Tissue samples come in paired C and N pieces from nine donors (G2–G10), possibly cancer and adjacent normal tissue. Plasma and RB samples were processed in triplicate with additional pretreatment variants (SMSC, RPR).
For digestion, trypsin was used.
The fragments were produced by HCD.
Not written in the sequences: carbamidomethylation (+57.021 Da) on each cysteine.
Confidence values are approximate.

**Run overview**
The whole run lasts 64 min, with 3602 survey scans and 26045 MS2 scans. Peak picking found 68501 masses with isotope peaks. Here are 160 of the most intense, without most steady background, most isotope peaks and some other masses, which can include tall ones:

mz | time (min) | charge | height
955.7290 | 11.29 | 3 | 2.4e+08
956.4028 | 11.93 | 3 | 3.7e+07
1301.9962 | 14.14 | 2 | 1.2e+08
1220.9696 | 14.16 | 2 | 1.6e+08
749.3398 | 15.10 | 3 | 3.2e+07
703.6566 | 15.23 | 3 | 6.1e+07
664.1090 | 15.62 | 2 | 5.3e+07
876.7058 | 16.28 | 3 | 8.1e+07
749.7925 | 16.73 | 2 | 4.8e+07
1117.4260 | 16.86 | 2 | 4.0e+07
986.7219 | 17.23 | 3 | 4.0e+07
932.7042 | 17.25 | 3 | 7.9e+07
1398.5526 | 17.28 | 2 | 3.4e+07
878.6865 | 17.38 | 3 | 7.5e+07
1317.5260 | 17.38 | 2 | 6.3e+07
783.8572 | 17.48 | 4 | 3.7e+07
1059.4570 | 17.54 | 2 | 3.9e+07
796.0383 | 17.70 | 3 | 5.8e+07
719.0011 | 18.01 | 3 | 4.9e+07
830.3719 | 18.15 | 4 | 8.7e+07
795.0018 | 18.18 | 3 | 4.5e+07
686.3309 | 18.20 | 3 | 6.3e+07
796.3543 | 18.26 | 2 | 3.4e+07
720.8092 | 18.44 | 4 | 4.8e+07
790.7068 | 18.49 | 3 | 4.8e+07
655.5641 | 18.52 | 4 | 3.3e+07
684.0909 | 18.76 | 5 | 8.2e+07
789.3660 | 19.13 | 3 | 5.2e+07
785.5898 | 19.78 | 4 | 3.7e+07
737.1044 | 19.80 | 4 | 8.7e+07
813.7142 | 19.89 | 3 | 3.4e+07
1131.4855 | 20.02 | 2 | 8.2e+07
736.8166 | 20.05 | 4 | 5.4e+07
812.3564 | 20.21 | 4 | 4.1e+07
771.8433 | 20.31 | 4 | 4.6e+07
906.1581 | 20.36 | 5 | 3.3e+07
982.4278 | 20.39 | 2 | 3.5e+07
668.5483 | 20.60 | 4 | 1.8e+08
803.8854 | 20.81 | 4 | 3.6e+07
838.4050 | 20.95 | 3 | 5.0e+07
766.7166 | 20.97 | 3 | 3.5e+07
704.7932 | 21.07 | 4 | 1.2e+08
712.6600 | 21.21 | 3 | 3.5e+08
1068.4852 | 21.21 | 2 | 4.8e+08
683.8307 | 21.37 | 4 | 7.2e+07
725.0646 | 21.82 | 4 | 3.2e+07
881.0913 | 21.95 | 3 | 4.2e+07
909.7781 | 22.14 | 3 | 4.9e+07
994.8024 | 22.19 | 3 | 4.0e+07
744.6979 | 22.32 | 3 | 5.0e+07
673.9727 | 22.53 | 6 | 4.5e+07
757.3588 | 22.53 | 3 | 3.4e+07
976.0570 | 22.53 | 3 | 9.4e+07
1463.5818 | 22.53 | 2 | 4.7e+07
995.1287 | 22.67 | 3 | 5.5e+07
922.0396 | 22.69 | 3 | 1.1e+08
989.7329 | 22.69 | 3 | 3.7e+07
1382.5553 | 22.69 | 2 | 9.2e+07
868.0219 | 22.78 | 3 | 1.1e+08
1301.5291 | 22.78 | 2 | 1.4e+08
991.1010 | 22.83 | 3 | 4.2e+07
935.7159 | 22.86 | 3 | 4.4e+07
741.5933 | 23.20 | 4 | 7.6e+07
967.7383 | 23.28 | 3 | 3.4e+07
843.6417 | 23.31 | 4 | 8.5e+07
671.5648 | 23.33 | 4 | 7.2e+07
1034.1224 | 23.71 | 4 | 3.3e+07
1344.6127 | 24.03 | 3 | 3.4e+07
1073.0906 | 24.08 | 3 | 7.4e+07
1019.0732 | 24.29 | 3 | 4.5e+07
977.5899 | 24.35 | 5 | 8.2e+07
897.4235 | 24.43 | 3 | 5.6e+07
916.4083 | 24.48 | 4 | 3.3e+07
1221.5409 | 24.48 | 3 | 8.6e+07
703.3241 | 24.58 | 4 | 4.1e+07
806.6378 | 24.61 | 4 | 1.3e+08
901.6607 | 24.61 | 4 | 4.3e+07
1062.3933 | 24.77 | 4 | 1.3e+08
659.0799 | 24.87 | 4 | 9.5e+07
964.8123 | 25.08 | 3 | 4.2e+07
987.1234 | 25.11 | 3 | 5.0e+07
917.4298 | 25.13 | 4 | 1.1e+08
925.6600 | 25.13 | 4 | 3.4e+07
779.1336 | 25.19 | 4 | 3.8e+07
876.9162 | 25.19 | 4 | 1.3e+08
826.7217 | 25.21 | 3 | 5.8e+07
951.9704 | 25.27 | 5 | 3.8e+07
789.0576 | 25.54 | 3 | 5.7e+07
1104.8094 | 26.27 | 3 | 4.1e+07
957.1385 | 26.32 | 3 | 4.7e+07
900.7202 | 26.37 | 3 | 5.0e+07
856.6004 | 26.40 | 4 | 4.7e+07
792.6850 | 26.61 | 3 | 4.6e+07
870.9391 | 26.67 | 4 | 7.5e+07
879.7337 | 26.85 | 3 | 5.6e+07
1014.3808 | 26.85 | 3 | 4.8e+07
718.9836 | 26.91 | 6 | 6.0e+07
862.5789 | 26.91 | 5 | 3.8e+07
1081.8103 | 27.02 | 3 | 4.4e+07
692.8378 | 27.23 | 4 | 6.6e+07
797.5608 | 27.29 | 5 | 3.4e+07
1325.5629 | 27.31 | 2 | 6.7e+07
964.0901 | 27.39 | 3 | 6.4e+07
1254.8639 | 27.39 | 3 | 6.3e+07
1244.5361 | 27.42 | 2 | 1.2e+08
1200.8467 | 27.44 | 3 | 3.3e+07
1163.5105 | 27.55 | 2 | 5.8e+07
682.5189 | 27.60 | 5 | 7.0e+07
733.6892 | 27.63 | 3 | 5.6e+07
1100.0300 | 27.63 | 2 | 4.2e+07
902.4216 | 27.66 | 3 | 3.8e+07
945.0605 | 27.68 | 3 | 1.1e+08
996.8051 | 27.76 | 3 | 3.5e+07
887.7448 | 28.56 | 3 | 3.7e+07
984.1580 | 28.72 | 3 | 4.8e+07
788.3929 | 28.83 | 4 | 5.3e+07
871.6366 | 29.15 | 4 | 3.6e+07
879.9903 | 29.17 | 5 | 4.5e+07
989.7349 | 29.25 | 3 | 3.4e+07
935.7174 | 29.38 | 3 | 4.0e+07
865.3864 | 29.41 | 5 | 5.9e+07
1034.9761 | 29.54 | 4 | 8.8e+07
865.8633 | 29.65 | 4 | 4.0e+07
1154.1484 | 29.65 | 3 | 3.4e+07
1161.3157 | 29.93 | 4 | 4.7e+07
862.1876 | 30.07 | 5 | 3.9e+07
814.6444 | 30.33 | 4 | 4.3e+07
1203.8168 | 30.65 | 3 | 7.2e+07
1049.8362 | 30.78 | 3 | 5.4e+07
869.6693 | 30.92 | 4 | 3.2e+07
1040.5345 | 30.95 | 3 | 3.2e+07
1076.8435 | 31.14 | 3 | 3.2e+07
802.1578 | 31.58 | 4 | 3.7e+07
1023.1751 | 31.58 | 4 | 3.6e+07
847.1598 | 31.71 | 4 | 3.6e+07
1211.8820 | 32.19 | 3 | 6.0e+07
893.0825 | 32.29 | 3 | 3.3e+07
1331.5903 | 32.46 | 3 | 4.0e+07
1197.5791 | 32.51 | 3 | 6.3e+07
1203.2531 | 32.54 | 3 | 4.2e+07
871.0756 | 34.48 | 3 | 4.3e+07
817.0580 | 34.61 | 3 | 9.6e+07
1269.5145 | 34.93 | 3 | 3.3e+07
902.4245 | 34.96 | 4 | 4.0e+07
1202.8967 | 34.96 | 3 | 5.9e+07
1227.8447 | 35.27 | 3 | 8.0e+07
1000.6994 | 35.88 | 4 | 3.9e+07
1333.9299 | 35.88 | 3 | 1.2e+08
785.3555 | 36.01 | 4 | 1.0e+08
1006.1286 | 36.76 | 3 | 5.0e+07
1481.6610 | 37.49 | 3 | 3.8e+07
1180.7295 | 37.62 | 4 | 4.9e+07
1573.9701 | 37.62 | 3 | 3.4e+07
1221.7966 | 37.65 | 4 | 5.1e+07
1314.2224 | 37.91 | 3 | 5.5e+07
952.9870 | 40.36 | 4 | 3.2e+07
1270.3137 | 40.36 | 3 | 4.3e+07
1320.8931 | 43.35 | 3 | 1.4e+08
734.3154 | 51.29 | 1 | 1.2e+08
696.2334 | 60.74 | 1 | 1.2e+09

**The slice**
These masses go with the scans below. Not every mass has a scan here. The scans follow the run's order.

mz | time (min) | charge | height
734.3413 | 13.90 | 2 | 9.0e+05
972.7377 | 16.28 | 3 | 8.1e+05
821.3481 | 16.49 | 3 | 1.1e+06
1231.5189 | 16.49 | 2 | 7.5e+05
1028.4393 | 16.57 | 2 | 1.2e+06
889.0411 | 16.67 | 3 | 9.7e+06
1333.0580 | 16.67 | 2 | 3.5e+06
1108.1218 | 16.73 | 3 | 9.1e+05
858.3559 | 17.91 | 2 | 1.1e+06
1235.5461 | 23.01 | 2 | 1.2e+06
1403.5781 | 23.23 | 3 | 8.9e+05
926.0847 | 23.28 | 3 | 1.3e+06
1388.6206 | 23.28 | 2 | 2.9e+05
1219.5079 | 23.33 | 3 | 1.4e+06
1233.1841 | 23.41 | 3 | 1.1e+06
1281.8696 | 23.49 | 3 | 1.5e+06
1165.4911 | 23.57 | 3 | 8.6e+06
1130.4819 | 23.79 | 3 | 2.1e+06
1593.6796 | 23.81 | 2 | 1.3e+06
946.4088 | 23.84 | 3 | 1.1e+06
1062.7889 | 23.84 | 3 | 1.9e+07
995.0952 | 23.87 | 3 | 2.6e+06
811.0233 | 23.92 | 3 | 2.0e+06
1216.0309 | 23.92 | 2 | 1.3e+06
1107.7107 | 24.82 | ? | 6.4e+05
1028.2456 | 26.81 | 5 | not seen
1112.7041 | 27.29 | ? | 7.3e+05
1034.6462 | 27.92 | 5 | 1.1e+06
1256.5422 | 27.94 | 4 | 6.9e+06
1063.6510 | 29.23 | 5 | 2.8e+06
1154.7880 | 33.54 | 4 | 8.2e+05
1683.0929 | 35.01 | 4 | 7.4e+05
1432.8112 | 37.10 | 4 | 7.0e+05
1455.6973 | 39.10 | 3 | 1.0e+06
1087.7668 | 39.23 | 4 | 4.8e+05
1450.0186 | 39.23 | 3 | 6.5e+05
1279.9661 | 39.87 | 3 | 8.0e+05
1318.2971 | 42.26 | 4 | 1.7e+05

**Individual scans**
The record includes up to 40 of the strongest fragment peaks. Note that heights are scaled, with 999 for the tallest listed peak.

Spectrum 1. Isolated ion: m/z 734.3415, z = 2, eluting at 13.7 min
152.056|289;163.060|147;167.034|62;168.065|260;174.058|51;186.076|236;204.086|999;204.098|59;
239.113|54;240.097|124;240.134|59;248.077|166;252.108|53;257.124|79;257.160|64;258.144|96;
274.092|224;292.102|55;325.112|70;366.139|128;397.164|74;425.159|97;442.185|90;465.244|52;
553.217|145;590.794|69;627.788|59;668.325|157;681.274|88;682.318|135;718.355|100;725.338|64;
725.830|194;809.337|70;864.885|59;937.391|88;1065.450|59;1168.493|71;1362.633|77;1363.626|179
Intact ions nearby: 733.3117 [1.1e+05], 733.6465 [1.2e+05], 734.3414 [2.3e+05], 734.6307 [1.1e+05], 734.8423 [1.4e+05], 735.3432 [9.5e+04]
Top candidate: [Acetyl]-MNHQQQQQQQK
Reliability: 99%
Other candidates: none found
Peak annotations: y9 2+ 590.794 | b1 174.058 | b3 425.159 | b4 553.217 | b5 681.274 | b6 809.337 | b7 937.391 | b8 1065.450 | y2-H2O 257.160 | y2-NH3 258.144 | a3 397.164 | p-H2O 2+ 725.338 | p-NH3 2+ 725.830

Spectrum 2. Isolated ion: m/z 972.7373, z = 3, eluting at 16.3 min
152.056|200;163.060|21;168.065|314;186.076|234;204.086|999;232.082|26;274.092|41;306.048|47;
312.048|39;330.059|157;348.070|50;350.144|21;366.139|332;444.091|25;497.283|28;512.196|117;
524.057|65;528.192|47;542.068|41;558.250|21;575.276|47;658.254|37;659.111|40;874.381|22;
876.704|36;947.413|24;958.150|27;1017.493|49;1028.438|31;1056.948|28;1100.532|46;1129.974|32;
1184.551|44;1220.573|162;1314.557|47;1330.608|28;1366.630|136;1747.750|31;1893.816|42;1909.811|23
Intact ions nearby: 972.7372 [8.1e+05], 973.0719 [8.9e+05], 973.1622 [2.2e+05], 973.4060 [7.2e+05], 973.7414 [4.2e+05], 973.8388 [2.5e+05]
Top candidate: no peptide assigned

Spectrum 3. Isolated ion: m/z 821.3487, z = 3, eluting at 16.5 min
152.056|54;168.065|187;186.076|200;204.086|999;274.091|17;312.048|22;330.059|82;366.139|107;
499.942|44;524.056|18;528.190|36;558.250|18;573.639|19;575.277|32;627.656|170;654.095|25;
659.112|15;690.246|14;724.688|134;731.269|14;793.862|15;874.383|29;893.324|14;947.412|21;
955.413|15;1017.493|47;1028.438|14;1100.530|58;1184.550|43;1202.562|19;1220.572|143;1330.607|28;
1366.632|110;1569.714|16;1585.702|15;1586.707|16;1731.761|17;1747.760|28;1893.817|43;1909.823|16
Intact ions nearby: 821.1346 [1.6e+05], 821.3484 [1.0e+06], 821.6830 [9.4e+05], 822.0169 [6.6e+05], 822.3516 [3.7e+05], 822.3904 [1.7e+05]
Top candidate: unassigned

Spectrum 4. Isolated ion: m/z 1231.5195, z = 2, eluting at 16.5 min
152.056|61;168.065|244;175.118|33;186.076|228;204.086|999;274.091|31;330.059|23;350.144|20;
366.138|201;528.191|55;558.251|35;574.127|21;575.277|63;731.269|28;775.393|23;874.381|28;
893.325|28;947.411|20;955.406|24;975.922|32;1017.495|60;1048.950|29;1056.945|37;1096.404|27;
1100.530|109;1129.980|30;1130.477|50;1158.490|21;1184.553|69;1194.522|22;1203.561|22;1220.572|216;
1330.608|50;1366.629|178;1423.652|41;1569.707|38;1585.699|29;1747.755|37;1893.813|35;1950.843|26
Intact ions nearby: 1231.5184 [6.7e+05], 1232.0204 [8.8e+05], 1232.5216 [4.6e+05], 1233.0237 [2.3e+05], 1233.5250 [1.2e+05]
Top candidate: NQSLPSSER with an N-glycan of about 1445 Da, composition not settled
Reliability: 90%
Other candidates: none found
Peak annotations: y1 175.118 | y5 575.277 | y7 775.393 | y5-NH3 558.251 | HexNAc-2H2O 168.065 | HexNAc-H2O 186.076 | HexNAc 204.086 | HexHexNAc 366.138 | Hex2HexNAc 528.191 | Y4 2+ 874.381 | Y5 2+ 955.406 | Y0 1017.495 | Y1 1220.572 | Y1+Fuc 1366.629 | Y2 1423.652 | Y2+Fuc 1569.707 | Y3 1585.699 | Y4 1747.755

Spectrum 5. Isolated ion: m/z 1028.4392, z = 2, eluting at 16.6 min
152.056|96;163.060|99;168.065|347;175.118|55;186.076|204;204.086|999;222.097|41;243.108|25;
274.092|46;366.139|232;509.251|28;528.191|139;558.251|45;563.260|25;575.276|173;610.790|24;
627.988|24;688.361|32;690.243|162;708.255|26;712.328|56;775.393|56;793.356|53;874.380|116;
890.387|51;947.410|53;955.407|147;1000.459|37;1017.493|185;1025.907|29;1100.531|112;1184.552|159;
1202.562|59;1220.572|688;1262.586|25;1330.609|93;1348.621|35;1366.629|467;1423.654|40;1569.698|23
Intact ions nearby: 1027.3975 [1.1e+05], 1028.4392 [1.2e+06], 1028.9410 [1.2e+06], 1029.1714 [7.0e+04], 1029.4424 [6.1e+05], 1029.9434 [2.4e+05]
Top candidate: NQSLPSSER with an N-glycan of about 1038 Da, composition not settled
Reliability: 90%
Other candidates: none found
Peak annotations: y1 175.118 | y5 575.276 | y6 688.361 | y7 775.393 | b2 243.108 | y5-NH3 558.251 | HexNAc-2H2O 168.065 | HexNAc-H2O 186.076 | HexNAc 204.086 | HexHexNAc 366.139 | Y0 2+ 509.251 | Hex2HexNAc 528.191 | Y1 2+ 610.790 | Y2 2+ 712.328 | Y3 2+ 793.356 | Y4 2+ 874.380 | Y5 2+ 955.407 | Y0 1017.493 | Y1 1220.572 | Y1+Fuc 1366.629 | Y2 1423.654 | Y2+Fuc 1569.698

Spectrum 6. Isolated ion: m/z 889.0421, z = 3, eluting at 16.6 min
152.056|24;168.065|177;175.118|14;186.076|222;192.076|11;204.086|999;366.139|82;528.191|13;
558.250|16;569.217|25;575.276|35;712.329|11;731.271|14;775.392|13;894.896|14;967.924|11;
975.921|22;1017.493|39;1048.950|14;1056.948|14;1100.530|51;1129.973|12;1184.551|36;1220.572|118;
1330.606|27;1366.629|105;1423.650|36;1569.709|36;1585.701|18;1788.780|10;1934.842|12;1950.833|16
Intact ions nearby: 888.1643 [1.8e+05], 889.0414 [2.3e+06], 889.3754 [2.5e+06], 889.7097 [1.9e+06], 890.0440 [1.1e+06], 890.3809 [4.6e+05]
Top candidate: N[Glycan:HexNAc5Hex3Fuc1]QSLPSSER
Reliability: 90%
Other candidates: none found
Peak annotations: y1 175.118 | y5 575.276 | y7 775.392 | y5-NH3 558.250 | HexNAc-2H2O 168.065 | HexNAc-H2O 186.076 | HexNAc 204.086 | HexHexNAc 366.139 | Hex2HexNAc 528.191 | Y2 2+ 712.329 | Y0 1017.493 | Y1 1220.572 | Y1+Fuc 1366.629 | Y2 1423.650 | Y2+Fuc 1569.709 | Y3 1585.701

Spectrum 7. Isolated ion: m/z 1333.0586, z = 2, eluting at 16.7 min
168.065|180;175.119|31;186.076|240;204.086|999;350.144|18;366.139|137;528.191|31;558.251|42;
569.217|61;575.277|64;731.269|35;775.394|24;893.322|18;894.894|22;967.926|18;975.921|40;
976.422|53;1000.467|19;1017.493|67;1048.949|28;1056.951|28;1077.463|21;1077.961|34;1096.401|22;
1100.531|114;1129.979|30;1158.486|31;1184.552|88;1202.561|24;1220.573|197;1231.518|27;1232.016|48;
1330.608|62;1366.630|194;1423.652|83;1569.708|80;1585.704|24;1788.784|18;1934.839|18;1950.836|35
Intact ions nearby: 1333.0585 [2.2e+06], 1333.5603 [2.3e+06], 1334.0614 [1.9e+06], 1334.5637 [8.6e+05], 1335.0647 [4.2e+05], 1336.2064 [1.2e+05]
Top candidate: N[Glycan:HexNAc5Hex3Fuc1]QSLPSSER
Reliability: 90%
Other candidates: none found
Peak annotations: y1 175.119 | y5 575.277 | y7 775.394 | y5-NH3 558.251 | HexNAc-2H2O 168.065 | HexNAc-H2O 186.076 | HexNAc 204.086 | HexHexNAc 366.139 | Hex2HexNAc 528.191 | Y0 1017.493 | Y1 1220.573 | Y1+Fuc 1366.630 | Y2 1423.652 | Y2+Fuc 1569.708 | Y3 1585.704

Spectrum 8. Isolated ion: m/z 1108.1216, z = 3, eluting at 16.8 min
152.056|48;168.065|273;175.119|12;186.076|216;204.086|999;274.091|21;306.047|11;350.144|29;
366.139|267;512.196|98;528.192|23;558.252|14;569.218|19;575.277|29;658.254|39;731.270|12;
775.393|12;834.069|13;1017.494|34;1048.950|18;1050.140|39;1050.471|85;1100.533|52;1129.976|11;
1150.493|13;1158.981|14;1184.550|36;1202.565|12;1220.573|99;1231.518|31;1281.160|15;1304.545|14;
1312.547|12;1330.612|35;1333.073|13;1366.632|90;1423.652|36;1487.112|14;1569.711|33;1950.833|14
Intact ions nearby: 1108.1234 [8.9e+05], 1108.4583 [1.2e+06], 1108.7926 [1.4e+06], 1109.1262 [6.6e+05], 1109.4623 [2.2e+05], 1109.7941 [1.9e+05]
Top candidate: NQSLPSSER with an N-glycan of about 2305 Da, composition not settled
Reliability: 90%
Other candidates: none found
Peak annotations: y1 175.119 | y5 575.277 | y7 775.393 | y5-NH3 558.252 | HexNAc-2H2O 168.065 | HexNAc-H2O 186.076 | HexNAc 204.086 | HexHexNAc 366.139 | HexHexNAcFuc 512.196 | Hex2HexNAc 528.192 | Y0 1017.494 | Y1 1220.573 | Y1+Fuc 1366.632 | Y2 1423.652 | Y2+Fuc 1569.711

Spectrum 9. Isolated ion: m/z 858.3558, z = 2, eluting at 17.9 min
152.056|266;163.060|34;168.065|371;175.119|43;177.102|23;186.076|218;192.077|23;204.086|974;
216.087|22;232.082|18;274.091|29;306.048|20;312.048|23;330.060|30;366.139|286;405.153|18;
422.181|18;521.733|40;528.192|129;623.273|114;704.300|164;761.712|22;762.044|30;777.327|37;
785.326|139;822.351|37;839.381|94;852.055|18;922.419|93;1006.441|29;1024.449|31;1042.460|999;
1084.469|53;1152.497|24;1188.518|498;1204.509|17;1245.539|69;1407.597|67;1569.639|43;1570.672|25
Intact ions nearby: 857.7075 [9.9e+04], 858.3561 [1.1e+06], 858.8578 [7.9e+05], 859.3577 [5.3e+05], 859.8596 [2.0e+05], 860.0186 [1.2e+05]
Top candidate: GFVN[Glycan:HexNAc2Hex2Fuc1]CSR
Reliability: 90%
Other candidates: none found
Peak annotations: y1 175.119 | y3 422.181 | y3-NH3 405.153 | a2 177.102 | HexNAc-2H2O 168.065 | HexNAc-H2O 186.076 | HexNAc 204.086 | HexHexNAc 366.139 | Y1 2+ 521.733 | Hex2HexNAc 528.192 | Y2 2+ 623.273 | Y3 2+ 704.300 | Y4 2+ 785.326 | Y0 839.381 | Y1 1042.460 | Y1+Fuc 1188.518 | Y2 1245.539 | Y3 1407.597 | Y4 1569.639

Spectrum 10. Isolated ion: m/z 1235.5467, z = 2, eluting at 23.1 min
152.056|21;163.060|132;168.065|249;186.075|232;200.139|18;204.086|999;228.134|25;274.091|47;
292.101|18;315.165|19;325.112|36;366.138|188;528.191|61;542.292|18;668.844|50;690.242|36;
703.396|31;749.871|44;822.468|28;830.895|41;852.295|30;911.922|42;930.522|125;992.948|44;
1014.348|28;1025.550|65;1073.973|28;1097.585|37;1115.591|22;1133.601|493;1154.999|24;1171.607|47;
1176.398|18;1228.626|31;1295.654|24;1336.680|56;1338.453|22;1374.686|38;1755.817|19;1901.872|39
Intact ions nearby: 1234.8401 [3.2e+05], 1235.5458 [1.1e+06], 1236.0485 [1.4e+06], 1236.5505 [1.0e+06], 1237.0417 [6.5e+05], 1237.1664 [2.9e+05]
Top candidate: none found

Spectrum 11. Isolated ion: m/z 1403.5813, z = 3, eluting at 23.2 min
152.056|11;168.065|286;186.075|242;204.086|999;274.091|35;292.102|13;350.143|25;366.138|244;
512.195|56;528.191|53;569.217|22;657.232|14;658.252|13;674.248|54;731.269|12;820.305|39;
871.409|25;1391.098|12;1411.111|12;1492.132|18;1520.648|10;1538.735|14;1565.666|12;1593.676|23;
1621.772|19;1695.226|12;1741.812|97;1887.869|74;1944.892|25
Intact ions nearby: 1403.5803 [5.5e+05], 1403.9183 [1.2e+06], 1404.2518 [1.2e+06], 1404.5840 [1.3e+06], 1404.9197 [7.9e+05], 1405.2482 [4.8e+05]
Top candidate: none found

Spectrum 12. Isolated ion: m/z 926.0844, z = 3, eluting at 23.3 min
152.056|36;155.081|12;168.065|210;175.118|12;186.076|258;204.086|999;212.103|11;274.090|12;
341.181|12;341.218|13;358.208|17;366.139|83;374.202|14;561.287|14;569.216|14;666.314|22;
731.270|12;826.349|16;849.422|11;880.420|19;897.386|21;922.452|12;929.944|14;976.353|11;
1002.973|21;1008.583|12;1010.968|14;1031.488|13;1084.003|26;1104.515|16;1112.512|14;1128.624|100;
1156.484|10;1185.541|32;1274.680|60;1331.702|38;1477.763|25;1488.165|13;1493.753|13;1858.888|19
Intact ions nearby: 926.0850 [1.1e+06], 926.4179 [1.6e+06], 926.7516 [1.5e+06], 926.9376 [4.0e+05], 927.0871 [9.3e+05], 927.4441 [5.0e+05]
Top candidate: LLNINPN[Glycan:HexNAc6Hex3Fuc1]K
Reliability: 90%
Other candidates: none found
Peak annotations: y3 358.208 | b3 341.218 | y3-NH3 341.181 | HexNAc-2H2O 168.065 | HexNAc-H2O 186.076 | HexNAc 204.086 | HexHexNAc 366.139 | Y1 1128.624 | Y1+Fuc 1274.680 | Y2 1331.702 | Y2+Fuc 1477.763 | Y3 1493.753 | NP internal 212.103

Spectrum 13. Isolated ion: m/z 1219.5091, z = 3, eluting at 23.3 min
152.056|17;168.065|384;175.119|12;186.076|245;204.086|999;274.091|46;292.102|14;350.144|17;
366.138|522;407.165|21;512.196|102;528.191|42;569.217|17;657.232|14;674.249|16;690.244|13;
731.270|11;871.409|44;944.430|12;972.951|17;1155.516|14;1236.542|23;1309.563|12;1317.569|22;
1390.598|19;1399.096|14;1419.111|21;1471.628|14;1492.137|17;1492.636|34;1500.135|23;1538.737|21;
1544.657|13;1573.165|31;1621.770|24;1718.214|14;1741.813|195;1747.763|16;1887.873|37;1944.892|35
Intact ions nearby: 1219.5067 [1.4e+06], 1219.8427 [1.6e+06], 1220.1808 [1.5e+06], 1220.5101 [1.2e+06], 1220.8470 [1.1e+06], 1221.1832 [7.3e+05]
Top candidate: unknown

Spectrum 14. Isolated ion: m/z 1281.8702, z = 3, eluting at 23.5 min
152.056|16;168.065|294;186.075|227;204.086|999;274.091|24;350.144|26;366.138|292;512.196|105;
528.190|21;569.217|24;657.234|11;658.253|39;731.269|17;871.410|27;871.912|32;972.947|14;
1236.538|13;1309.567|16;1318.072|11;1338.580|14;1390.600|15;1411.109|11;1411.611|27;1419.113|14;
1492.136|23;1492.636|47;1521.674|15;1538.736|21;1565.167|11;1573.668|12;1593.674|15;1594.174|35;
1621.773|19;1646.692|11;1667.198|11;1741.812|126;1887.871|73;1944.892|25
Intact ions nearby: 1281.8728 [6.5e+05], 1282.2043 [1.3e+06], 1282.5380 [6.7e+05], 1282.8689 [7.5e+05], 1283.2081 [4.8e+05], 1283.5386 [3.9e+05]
Top candidate: unassigned

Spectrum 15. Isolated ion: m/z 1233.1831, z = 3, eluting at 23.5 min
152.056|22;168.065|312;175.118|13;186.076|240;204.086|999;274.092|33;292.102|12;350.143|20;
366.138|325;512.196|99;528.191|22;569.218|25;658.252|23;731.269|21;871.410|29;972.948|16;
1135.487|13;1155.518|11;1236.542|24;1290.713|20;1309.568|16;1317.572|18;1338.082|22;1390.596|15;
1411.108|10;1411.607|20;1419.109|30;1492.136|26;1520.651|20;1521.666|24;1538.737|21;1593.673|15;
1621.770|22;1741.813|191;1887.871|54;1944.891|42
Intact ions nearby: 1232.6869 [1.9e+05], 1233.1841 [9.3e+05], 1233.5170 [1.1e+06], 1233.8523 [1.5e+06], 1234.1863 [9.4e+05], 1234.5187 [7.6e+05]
Top candidate: no peptide assigned

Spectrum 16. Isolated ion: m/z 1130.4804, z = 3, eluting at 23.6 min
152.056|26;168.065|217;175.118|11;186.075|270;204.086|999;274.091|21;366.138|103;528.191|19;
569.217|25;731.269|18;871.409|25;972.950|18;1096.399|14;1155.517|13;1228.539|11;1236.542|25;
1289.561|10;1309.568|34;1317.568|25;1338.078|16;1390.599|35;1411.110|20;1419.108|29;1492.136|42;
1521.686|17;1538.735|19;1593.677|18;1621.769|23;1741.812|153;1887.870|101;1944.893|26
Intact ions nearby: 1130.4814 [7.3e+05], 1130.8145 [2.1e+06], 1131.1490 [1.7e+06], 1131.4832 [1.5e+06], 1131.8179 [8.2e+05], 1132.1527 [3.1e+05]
Top candidate: not identified

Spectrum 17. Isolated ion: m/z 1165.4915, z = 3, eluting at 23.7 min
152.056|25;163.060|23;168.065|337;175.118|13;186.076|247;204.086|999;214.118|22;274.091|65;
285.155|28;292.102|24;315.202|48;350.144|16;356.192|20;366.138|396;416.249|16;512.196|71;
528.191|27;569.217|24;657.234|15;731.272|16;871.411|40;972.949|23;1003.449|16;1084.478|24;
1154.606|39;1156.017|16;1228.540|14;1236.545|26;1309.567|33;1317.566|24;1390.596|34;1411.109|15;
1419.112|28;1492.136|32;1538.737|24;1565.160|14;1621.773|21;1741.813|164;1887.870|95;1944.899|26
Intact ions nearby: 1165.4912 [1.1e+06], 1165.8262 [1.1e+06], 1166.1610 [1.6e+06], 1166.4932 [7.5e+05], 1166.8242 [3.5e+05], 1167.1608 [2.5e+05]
Top candidate: none found

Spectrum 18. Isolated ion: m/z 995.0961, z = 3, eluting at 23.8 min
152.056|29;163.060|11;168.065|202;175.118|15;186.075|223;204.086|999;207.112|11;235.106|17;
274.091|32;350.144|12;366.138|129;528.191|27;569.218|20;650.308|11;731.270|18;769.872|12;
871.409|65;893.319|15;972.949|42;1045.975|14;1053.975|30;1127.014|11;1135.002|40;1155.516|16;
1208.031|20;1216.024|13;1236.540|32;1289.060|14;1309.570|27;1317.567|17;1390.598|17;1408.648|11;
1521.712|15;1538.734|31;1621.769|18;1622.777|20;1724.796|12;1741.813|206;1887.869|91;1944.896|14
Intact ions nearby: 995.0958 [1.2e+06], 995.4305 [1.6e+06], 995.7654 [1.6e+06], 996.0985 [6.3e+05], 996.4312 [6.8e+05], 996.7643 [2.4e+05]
Top candidate: unknown

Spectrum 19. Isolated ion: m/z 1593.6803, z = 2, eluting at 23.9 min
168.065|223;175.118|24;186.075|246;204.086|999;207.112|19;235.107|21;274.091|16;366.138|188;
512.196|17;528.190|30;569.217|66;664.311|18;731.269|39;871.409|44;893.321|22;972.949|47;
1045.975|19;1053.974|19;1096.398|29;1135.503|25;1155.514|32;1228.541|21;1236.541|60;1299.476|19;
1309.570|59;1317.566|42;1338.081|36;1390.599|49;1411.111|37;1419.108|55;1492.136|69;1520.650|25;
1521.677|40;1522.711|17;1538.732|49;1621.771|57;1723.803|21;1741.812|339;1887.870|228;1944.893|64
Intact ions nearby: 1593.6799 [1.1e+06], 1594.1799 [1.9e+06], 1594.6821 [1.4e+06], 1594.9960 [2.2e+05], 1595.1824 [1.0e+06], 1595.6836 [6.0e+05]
Top candidate: AYVCGIQNSVSAN[Glycan:HexNAc5Hex3Fuc1]R
Reliability: 90%
Other candidates: none found
Peak annotations: y1 175.118 | b2 235.107 | b6 664.311 | a2 207.112 | HexNAc-2H2O 168.065 | HexNAc-H2O 186.075 | HexNAc 204.086 | HexHexNAc 366.138 | HexHexNAcFuc 512.196 | Hex2HexNAc 528.190 | Y1 2+ 871.409 | Y2 2+ 972.949 | Y2+Fuc 2+ 1045.975 | Y3 2+ 1053.974 | Y0 1538.732 | Y1 1741.812 | Y1+Fuc 1887.870 | Y2 1944.893

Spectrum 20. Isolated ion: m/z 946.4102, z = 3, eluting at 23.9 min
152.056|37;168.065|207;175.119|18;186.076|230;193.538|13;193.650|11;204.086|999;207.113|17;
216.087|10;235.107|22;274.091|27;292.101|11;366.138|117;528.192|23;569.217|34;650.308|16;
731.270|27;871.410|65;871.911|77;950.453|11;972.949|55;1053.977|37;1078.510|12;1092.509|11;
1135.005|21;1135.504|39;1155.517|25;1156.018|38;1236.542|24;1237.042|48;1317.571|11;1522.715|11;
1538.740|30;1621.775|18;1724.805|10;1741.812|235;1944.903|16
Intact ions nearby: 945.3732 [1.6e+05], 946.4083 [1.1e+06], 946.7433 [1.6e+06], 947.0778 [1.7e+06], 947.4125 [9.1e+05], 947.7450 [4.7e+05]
Top candidate: AYVCGIQNSVSANR with an N-glycan of about 1298 Da, composition not settled
Reliability: 90%
Other candidates: none found
Peak annotations: y1 175.119 | b2 235.107 | b10 1092.509 | a2 207.113 | HexNAc-2H2O 168.065 | HexNAc-H2O 186.076 | HexNAc 204.086 | HexHexNAc 366.138 | Hex2HexNAc 528.192 | Y1 2+ 871.410 | Y2 2+ 972.949 | Y3 2+ 1053.977 | Y4 2+ 1135.005 | Y0 1538.740 | Y1 1741.812 | Y2 1944.903 | Y1 2+ 13C 871.911 | Y4 2+ 13C 1135.504

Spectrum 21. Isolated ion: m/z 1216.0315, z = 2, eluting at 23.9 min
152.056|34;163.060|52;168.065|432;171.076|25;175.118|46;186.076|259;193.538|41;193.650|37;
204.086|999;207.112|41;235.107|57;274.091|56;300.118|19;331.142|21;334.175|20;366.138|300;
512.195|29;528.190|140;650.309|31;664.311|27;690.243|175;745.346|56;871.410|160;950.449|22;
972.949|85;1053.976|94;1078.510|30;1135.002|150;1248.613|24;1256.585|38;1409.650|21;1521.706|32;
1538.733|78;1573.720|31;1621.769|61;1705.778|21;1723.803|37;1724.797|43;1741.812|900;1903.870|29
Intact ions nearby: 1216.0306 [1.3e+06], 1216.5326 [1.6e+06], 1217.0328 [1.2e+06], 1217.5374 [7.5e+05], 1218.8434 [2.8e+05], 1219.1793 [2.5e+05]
Top candidate: AYVCGIQNSVSANR carrying about 892 Da of N-glycan of unsettled composition
Reliability: 90%
Other candidates: none found
Peak annotations: y1 175.118 | b2 235.107 | b3 334.175 | b6 664.311 | a2 207.112 | HexNAc-2H2O 168.065 | HexNAc-H2O 186.076 | HexNAc 204.086 | HexHexNAc 366.138 | Hex2HexNAc 528.190 | Y1 2+ 871.410 | Y2 2+ 972.949 | Y3 2+ 1053.976 | Y4 2+ 1135.002 | Y0 1538.733 | Y1 1741.812 | CGI internal 331.142

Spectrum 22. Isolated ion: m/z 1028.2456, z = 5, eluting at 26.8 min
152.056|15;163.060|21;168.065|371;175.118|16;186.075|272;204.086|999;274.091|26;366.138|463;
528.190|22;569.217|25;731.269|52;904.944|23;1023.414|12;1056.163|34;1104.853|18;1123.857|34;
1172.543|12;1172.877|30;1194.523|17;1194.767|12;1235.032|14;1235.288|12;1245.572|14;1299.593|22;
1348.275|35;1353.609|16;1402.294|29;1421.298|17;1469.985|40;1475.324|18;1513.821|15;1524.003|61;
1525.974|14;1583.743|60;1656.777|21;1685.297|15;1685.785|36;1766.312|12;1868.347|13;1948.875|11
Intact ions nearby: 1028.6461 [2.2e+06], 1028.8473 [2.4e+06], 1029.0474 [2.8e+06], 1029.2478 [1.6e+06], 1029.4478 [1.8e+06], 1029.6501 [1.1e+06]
Top candidate: no reliable match

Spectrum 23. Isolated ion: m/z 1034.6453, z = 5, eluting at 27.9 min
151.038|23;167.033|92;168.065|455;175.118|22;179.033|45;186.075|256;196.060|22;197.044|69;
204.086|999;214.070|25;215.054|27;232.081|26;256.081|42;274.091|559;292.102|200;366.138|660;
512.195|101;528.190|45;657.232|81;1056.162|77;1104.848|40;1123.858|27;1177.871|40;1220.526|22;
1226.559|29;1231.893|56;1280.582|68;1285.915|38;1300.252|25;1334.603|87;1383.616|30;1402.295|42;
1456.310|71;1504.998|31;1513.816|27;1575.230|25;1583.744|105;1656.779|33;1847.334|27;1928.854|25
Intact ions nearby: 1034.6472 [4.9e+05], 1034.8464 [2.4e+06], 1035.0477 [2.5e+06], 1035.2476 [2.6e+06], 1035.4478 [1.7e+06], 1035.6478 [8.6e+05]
Top candidate: no peptide assigned

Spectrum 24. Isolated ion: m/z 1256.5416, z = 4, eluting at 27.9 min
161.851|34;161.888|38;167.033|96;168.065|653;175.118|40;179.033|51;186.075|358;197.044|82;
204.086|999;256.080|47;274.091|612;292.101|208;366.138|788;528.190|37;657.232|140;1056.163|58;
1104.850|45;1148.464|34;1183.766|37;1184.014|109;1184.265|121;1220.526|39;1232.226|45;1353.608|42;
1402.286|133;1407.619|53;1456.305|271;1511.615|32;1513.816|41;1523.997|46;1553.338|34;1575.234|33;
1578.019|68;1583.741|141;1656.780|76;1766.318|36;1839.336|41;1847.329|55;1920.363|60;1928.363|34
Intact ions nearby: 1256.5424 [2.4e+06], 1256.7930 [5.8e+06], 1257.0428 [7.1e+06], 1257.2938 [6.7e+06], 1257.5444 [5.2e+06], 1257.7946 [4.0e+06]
Top candidate: not identified

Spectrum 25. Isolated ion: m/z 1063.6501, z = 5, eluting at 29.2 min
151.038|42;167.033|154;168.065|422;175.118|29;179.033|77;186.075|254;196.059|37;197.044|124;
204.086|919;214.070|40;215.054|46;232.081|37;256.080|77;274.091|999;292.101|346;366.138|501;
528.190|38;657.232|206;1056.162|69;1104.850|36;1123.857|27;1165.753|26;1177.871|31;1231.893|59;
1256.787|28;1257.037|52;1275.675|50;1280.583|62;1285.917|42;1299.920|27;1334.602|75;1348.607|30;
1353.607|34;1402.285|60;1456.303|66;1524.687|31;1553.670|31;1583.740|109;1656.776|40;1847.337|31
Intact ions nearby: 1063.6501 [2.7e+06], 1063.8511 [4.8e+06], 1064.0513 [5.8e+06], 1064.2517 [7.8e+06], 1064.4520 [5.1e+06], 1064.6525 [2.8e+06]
Top candidate: unidentified

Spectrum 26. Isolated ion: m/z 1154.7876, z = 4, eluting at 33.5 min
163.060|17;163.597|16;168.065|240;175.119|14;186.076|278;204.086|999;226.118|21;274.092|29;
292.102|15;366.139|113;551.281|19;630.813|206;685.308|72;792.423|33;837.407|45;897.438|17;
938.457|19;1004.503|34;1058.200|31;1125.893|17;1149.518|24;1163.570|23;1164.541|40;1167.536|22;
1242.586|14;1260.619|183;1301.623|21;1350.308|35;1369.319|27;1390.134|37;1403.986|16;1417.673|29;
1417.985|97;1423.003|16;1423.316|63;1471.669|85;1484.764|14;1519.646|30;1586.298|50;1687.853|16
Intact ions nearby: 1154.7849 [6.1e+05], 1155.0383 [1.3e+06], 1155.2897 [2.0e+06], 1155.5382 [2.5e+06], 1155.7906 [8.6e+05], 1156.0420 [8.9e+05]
Top candidate: no confident match

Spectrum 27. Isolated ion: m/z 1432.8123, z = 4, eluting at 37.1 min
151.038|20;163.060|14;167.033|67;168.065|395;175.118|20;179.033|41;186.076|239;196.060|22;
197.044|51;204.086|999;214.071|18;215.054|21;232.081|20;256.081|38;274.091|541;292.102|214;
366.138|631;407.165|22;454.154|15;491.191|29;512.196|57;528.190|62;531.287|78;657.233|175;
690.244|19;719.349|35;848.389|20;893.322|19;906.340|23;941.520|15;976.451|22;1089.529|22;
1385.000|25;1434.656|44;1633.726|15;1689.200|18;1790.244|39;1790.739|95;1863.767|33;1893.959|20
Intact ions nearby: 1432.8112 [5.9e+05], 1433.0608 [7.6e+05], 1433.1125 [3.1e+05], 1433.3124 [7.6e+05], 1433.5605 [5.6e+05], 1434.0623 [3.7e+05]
Top candidate: not identified

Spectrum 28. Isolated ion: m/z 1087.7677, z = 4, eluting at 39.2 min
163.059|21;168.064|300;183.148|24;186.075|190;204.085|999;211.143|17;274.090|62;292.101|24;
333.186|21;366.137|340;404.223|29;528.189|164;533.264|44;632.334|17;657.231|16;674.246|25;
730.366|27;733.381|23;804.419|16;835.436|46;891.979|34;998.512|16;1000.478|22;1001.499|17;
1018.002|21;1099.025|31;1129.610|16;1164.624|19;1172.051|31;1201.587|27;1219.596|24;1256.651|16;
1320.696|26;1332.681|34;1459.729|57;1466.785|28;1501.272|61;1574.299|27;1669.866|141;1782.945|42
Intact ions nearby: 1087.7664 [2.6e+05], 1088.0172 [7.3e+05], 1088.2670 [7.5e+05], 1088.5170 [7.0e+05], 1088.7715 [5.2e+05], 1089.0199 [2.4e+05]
Top candidate: EANLTSSVTILPLPLQNATVEAGTR, glycosylated (about 1753 Da of glycan, composition uncertain)
Reliability: 90%
Other candidates: none found
Peak annotations: y3 333.186 | y4 404.223 | y5 533.264 | y6 632.334 | y7 733.381 | y8 804.419 | y12 1256.651 | y14 1466.785 | b11 1129.610 | b10-H2O 998.512 | HexNAc-2H2O 168.064 | HexNAc-H2O 186.075 | HexNAc 204.085 | HexHexNAc 366.137 | Hex2HexNAc 528.189 | Y2 2+ 1501.272 | Y2+Fuc 2+ 1574.299 | LP-CO internal 183.148 | LP internal 211.143

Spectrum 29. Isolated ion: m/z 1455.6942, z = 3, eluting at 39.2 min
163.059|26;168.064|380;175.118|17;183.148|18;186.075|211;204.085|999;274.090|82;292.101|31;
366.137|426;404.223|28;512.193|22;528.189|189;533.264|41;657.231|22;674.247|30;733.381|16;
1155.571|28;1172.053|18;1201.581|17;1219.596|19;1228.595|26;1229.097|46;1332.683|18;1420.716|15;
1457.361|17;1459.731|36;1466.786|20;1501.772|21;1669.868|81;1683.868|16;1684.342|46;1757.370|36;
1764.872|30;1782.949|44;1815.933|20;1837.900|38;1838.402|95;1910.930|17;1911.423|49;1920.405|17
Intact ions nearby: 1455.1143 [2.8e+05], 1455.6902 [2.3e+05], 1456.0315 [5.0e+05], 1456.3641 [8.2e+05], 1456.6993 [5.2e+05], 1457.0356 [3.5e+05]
Top candidate: unknown

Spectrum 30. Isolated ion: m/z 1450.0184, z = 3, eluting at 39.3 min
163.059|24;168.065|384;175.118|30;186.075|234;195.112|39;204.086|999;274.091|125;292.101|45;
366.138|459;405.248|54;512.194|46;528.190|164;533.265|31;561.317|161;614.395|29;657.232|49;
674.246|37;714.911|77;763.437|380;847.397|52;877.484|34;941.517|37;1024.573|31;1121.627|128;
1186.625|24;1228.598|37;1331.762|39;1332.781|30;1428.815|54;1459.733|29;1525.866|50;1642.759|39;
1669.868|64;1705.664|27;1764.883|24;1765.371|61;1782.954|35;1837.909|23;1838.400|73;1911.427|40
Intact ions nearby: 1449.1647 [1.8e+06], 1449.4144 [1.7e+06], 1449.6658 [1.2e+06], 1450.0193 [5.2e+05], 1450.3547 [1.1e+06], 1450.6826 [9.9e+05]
Top candidate: unknown

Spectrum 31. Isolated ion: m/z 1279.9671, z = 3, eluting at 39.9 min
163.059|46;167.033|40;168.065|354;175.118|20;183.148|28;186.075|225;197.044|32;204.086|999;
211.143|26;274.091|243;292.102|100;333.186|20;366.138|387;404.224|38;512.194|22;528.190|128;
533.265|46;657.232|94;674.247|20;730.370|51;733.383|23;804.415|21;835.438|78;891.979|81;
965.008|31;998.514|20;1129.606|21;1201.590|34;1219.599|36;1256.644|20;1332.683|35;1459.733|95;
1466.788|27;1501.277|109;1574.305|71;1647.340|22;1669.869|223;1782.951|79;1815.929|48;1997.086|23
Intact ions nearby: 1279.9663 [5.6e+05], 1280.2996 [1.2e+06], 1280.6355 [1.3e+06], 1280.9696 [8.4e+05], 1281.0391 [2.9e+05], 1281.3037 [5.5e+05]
Top candidate: EANLTSSVTILPLPLQNATVEAGTR, glycosylated (about 1241 Da of glycan, composition uncertain), taking the precursor as the M+1 isotope peak
Reliability: 90%
Other candidates: none found
Peak annotations: y1 175.118 | y3 333.186 | y4 404.224 | y5 533.265 | y7 733.383 | y8 804.415 | y12 1256.644 | y14 1466.788 | b11 1129.606 | b10-H2O 998.514 | HexNAc-2H2O 168.065 | HexNAc-H2O 186.075 | HexNAc 204.086 | HexHexNAc 366.138 | HexHexNAcFuc 512.194 | Hex2HexNAc 528.190 | Y2 2+ 1501.277 | Y2+Fuc 2+ 1574.305 | LP-CO internal 183.148 | LP internal 211.143

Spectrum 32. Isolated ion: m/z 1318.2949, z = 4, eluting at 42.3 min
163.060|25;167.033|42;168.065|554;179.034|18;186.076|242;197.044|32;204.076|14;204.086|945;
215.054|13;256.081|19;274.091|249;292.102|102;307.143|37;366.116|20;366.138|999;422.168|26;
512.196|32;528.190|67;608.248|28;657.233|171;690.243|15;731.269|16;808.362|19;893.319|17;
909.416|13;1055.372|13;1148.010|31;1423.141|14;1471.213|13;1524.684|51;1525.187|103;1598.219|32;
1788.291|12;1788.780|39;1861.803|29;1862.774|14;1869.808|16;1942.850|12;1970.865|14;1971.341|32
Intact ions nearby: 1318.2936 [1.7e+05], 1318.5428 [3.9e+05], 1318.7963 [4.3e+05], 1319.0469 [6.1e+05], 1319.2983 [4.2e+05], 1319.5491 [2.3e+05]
Top candidate: IQATNTWLFLSSCNGN[Glycan:HexNAc5Hex6Fuc1NeuAc1]ETSLWDCK
Reliability: 90%
Other candidates: none found
Peak annotations: y2 307.143 | y3 422.168 | y4 608.248 | y6 808.362 | y7 909.416 | HexNAc-2H2O 168.065 | HexNAc-H2O 186.076 | HexNAc 204.086 | NeuAc-H2O 274.091 | NeuAc 292.102 | HexHexNAc 366.138 | HexHexNAcFuc 512.196 | Hex2HexNAc 528.190 | HexHexNAcNeuAc 657.233 | Y0 2+ 1423.141 | Y1 2+ 1524.684 | Y4 2+ 1788.291 | Y1 2+ 13C 1525.187 | Y4 2+ 13C 1788.780

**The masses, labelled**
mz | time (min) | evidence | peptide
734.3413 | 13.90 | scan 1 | [Acetyl]-MNHQQQQQQQK
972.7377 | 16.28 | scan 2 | unassigned
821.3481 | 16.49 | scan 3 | unassigned
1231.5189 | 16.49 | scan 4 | NQSLPSSER carrying about 1445 Da of N-glycan of unsettled composition
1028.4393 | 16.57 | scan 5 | NQSLPSSER plus an N-glycan near 1038 Da; its composition is open
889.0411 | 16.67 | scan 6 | N[Glycan:HexNAc5Hex3Fuc1]QSLPSSER
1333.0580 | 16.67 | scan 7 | N[Glycan:HexNAc5Hex3Fuc1]QSLPSSER
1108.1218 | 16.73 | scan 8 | NQSLPSSER, glycosylated (about 2305 Da of glycan, composition uncertain)
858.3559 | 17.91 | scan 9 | GFVN[Glycan:HexNAc2Hex2Fuc1]CSR
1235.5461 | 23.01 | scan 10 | unassigned
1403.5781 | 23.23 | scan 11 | unassigned
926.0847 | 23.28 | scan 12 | LLNINPN[Glycan:HexNAc6Hex3Fuc1]K
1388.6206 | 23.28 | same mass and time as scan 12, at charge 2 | LLNINPN[Glycan:HexNAc6Hex3Fuc1]K
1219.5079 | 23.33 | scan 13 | unassigned
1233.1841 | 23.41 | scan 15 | unassigned
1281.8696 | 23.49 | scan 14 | unassigned
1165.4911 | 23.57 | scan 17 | unassigned
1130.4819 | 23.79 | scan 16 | unassigned
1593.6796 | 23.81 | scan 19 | AYVCGIQNSVSAN[Glycan:HexNAc5Hex3Fuc1]R
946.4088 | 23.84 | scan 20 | AYVCGIQNSVSANR with an N-glycan of about 1298 Da, composition not settled
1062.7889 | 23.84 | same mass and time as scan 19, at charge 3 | AYVCGIQNSVSAN[Glycan:HexNAc5Hex3Fuc1]R
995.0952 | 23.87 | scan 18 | unassigned
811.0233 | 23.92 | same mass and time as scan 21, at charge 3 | AYVCGIQNSVSANR with an N-glycan of about 892 Da, composition not settled
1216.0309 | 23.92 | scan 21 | AYVCGIQNSVSANR plus an N-glycan near 892 Da; its composition is open
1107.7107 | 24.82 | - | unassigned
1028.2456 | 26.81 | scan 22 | unassigned
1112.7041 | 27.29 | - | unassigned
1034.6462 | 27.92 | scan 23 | unassigned
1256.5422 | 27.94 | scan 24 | unassigned
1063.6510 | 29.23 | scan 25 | unassigned
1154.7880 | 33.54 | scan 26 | unassigned
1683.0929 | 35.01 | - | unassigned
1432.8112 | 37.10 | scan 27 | unassigned
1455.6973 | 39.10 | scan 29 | unassigned
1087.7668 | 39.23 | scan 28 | EANLTSSVTILPLPLQNATVEAGTR plus an N-glycan near 1753 Da; its composition is open
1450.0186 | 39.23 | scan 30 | unassigned
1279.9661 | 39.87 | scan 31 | EANLTSSVTILPLPLQNATVEAGTR with an N-glycan of about 1241 Da, composition not settled, taking the precursor as the M+1 isotope peak
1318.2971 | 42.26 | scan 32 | IQATNTWLFLSSCNGN[Glycan:HexNAc5Hex6Fuc1NeuAc1]ETSLWDCK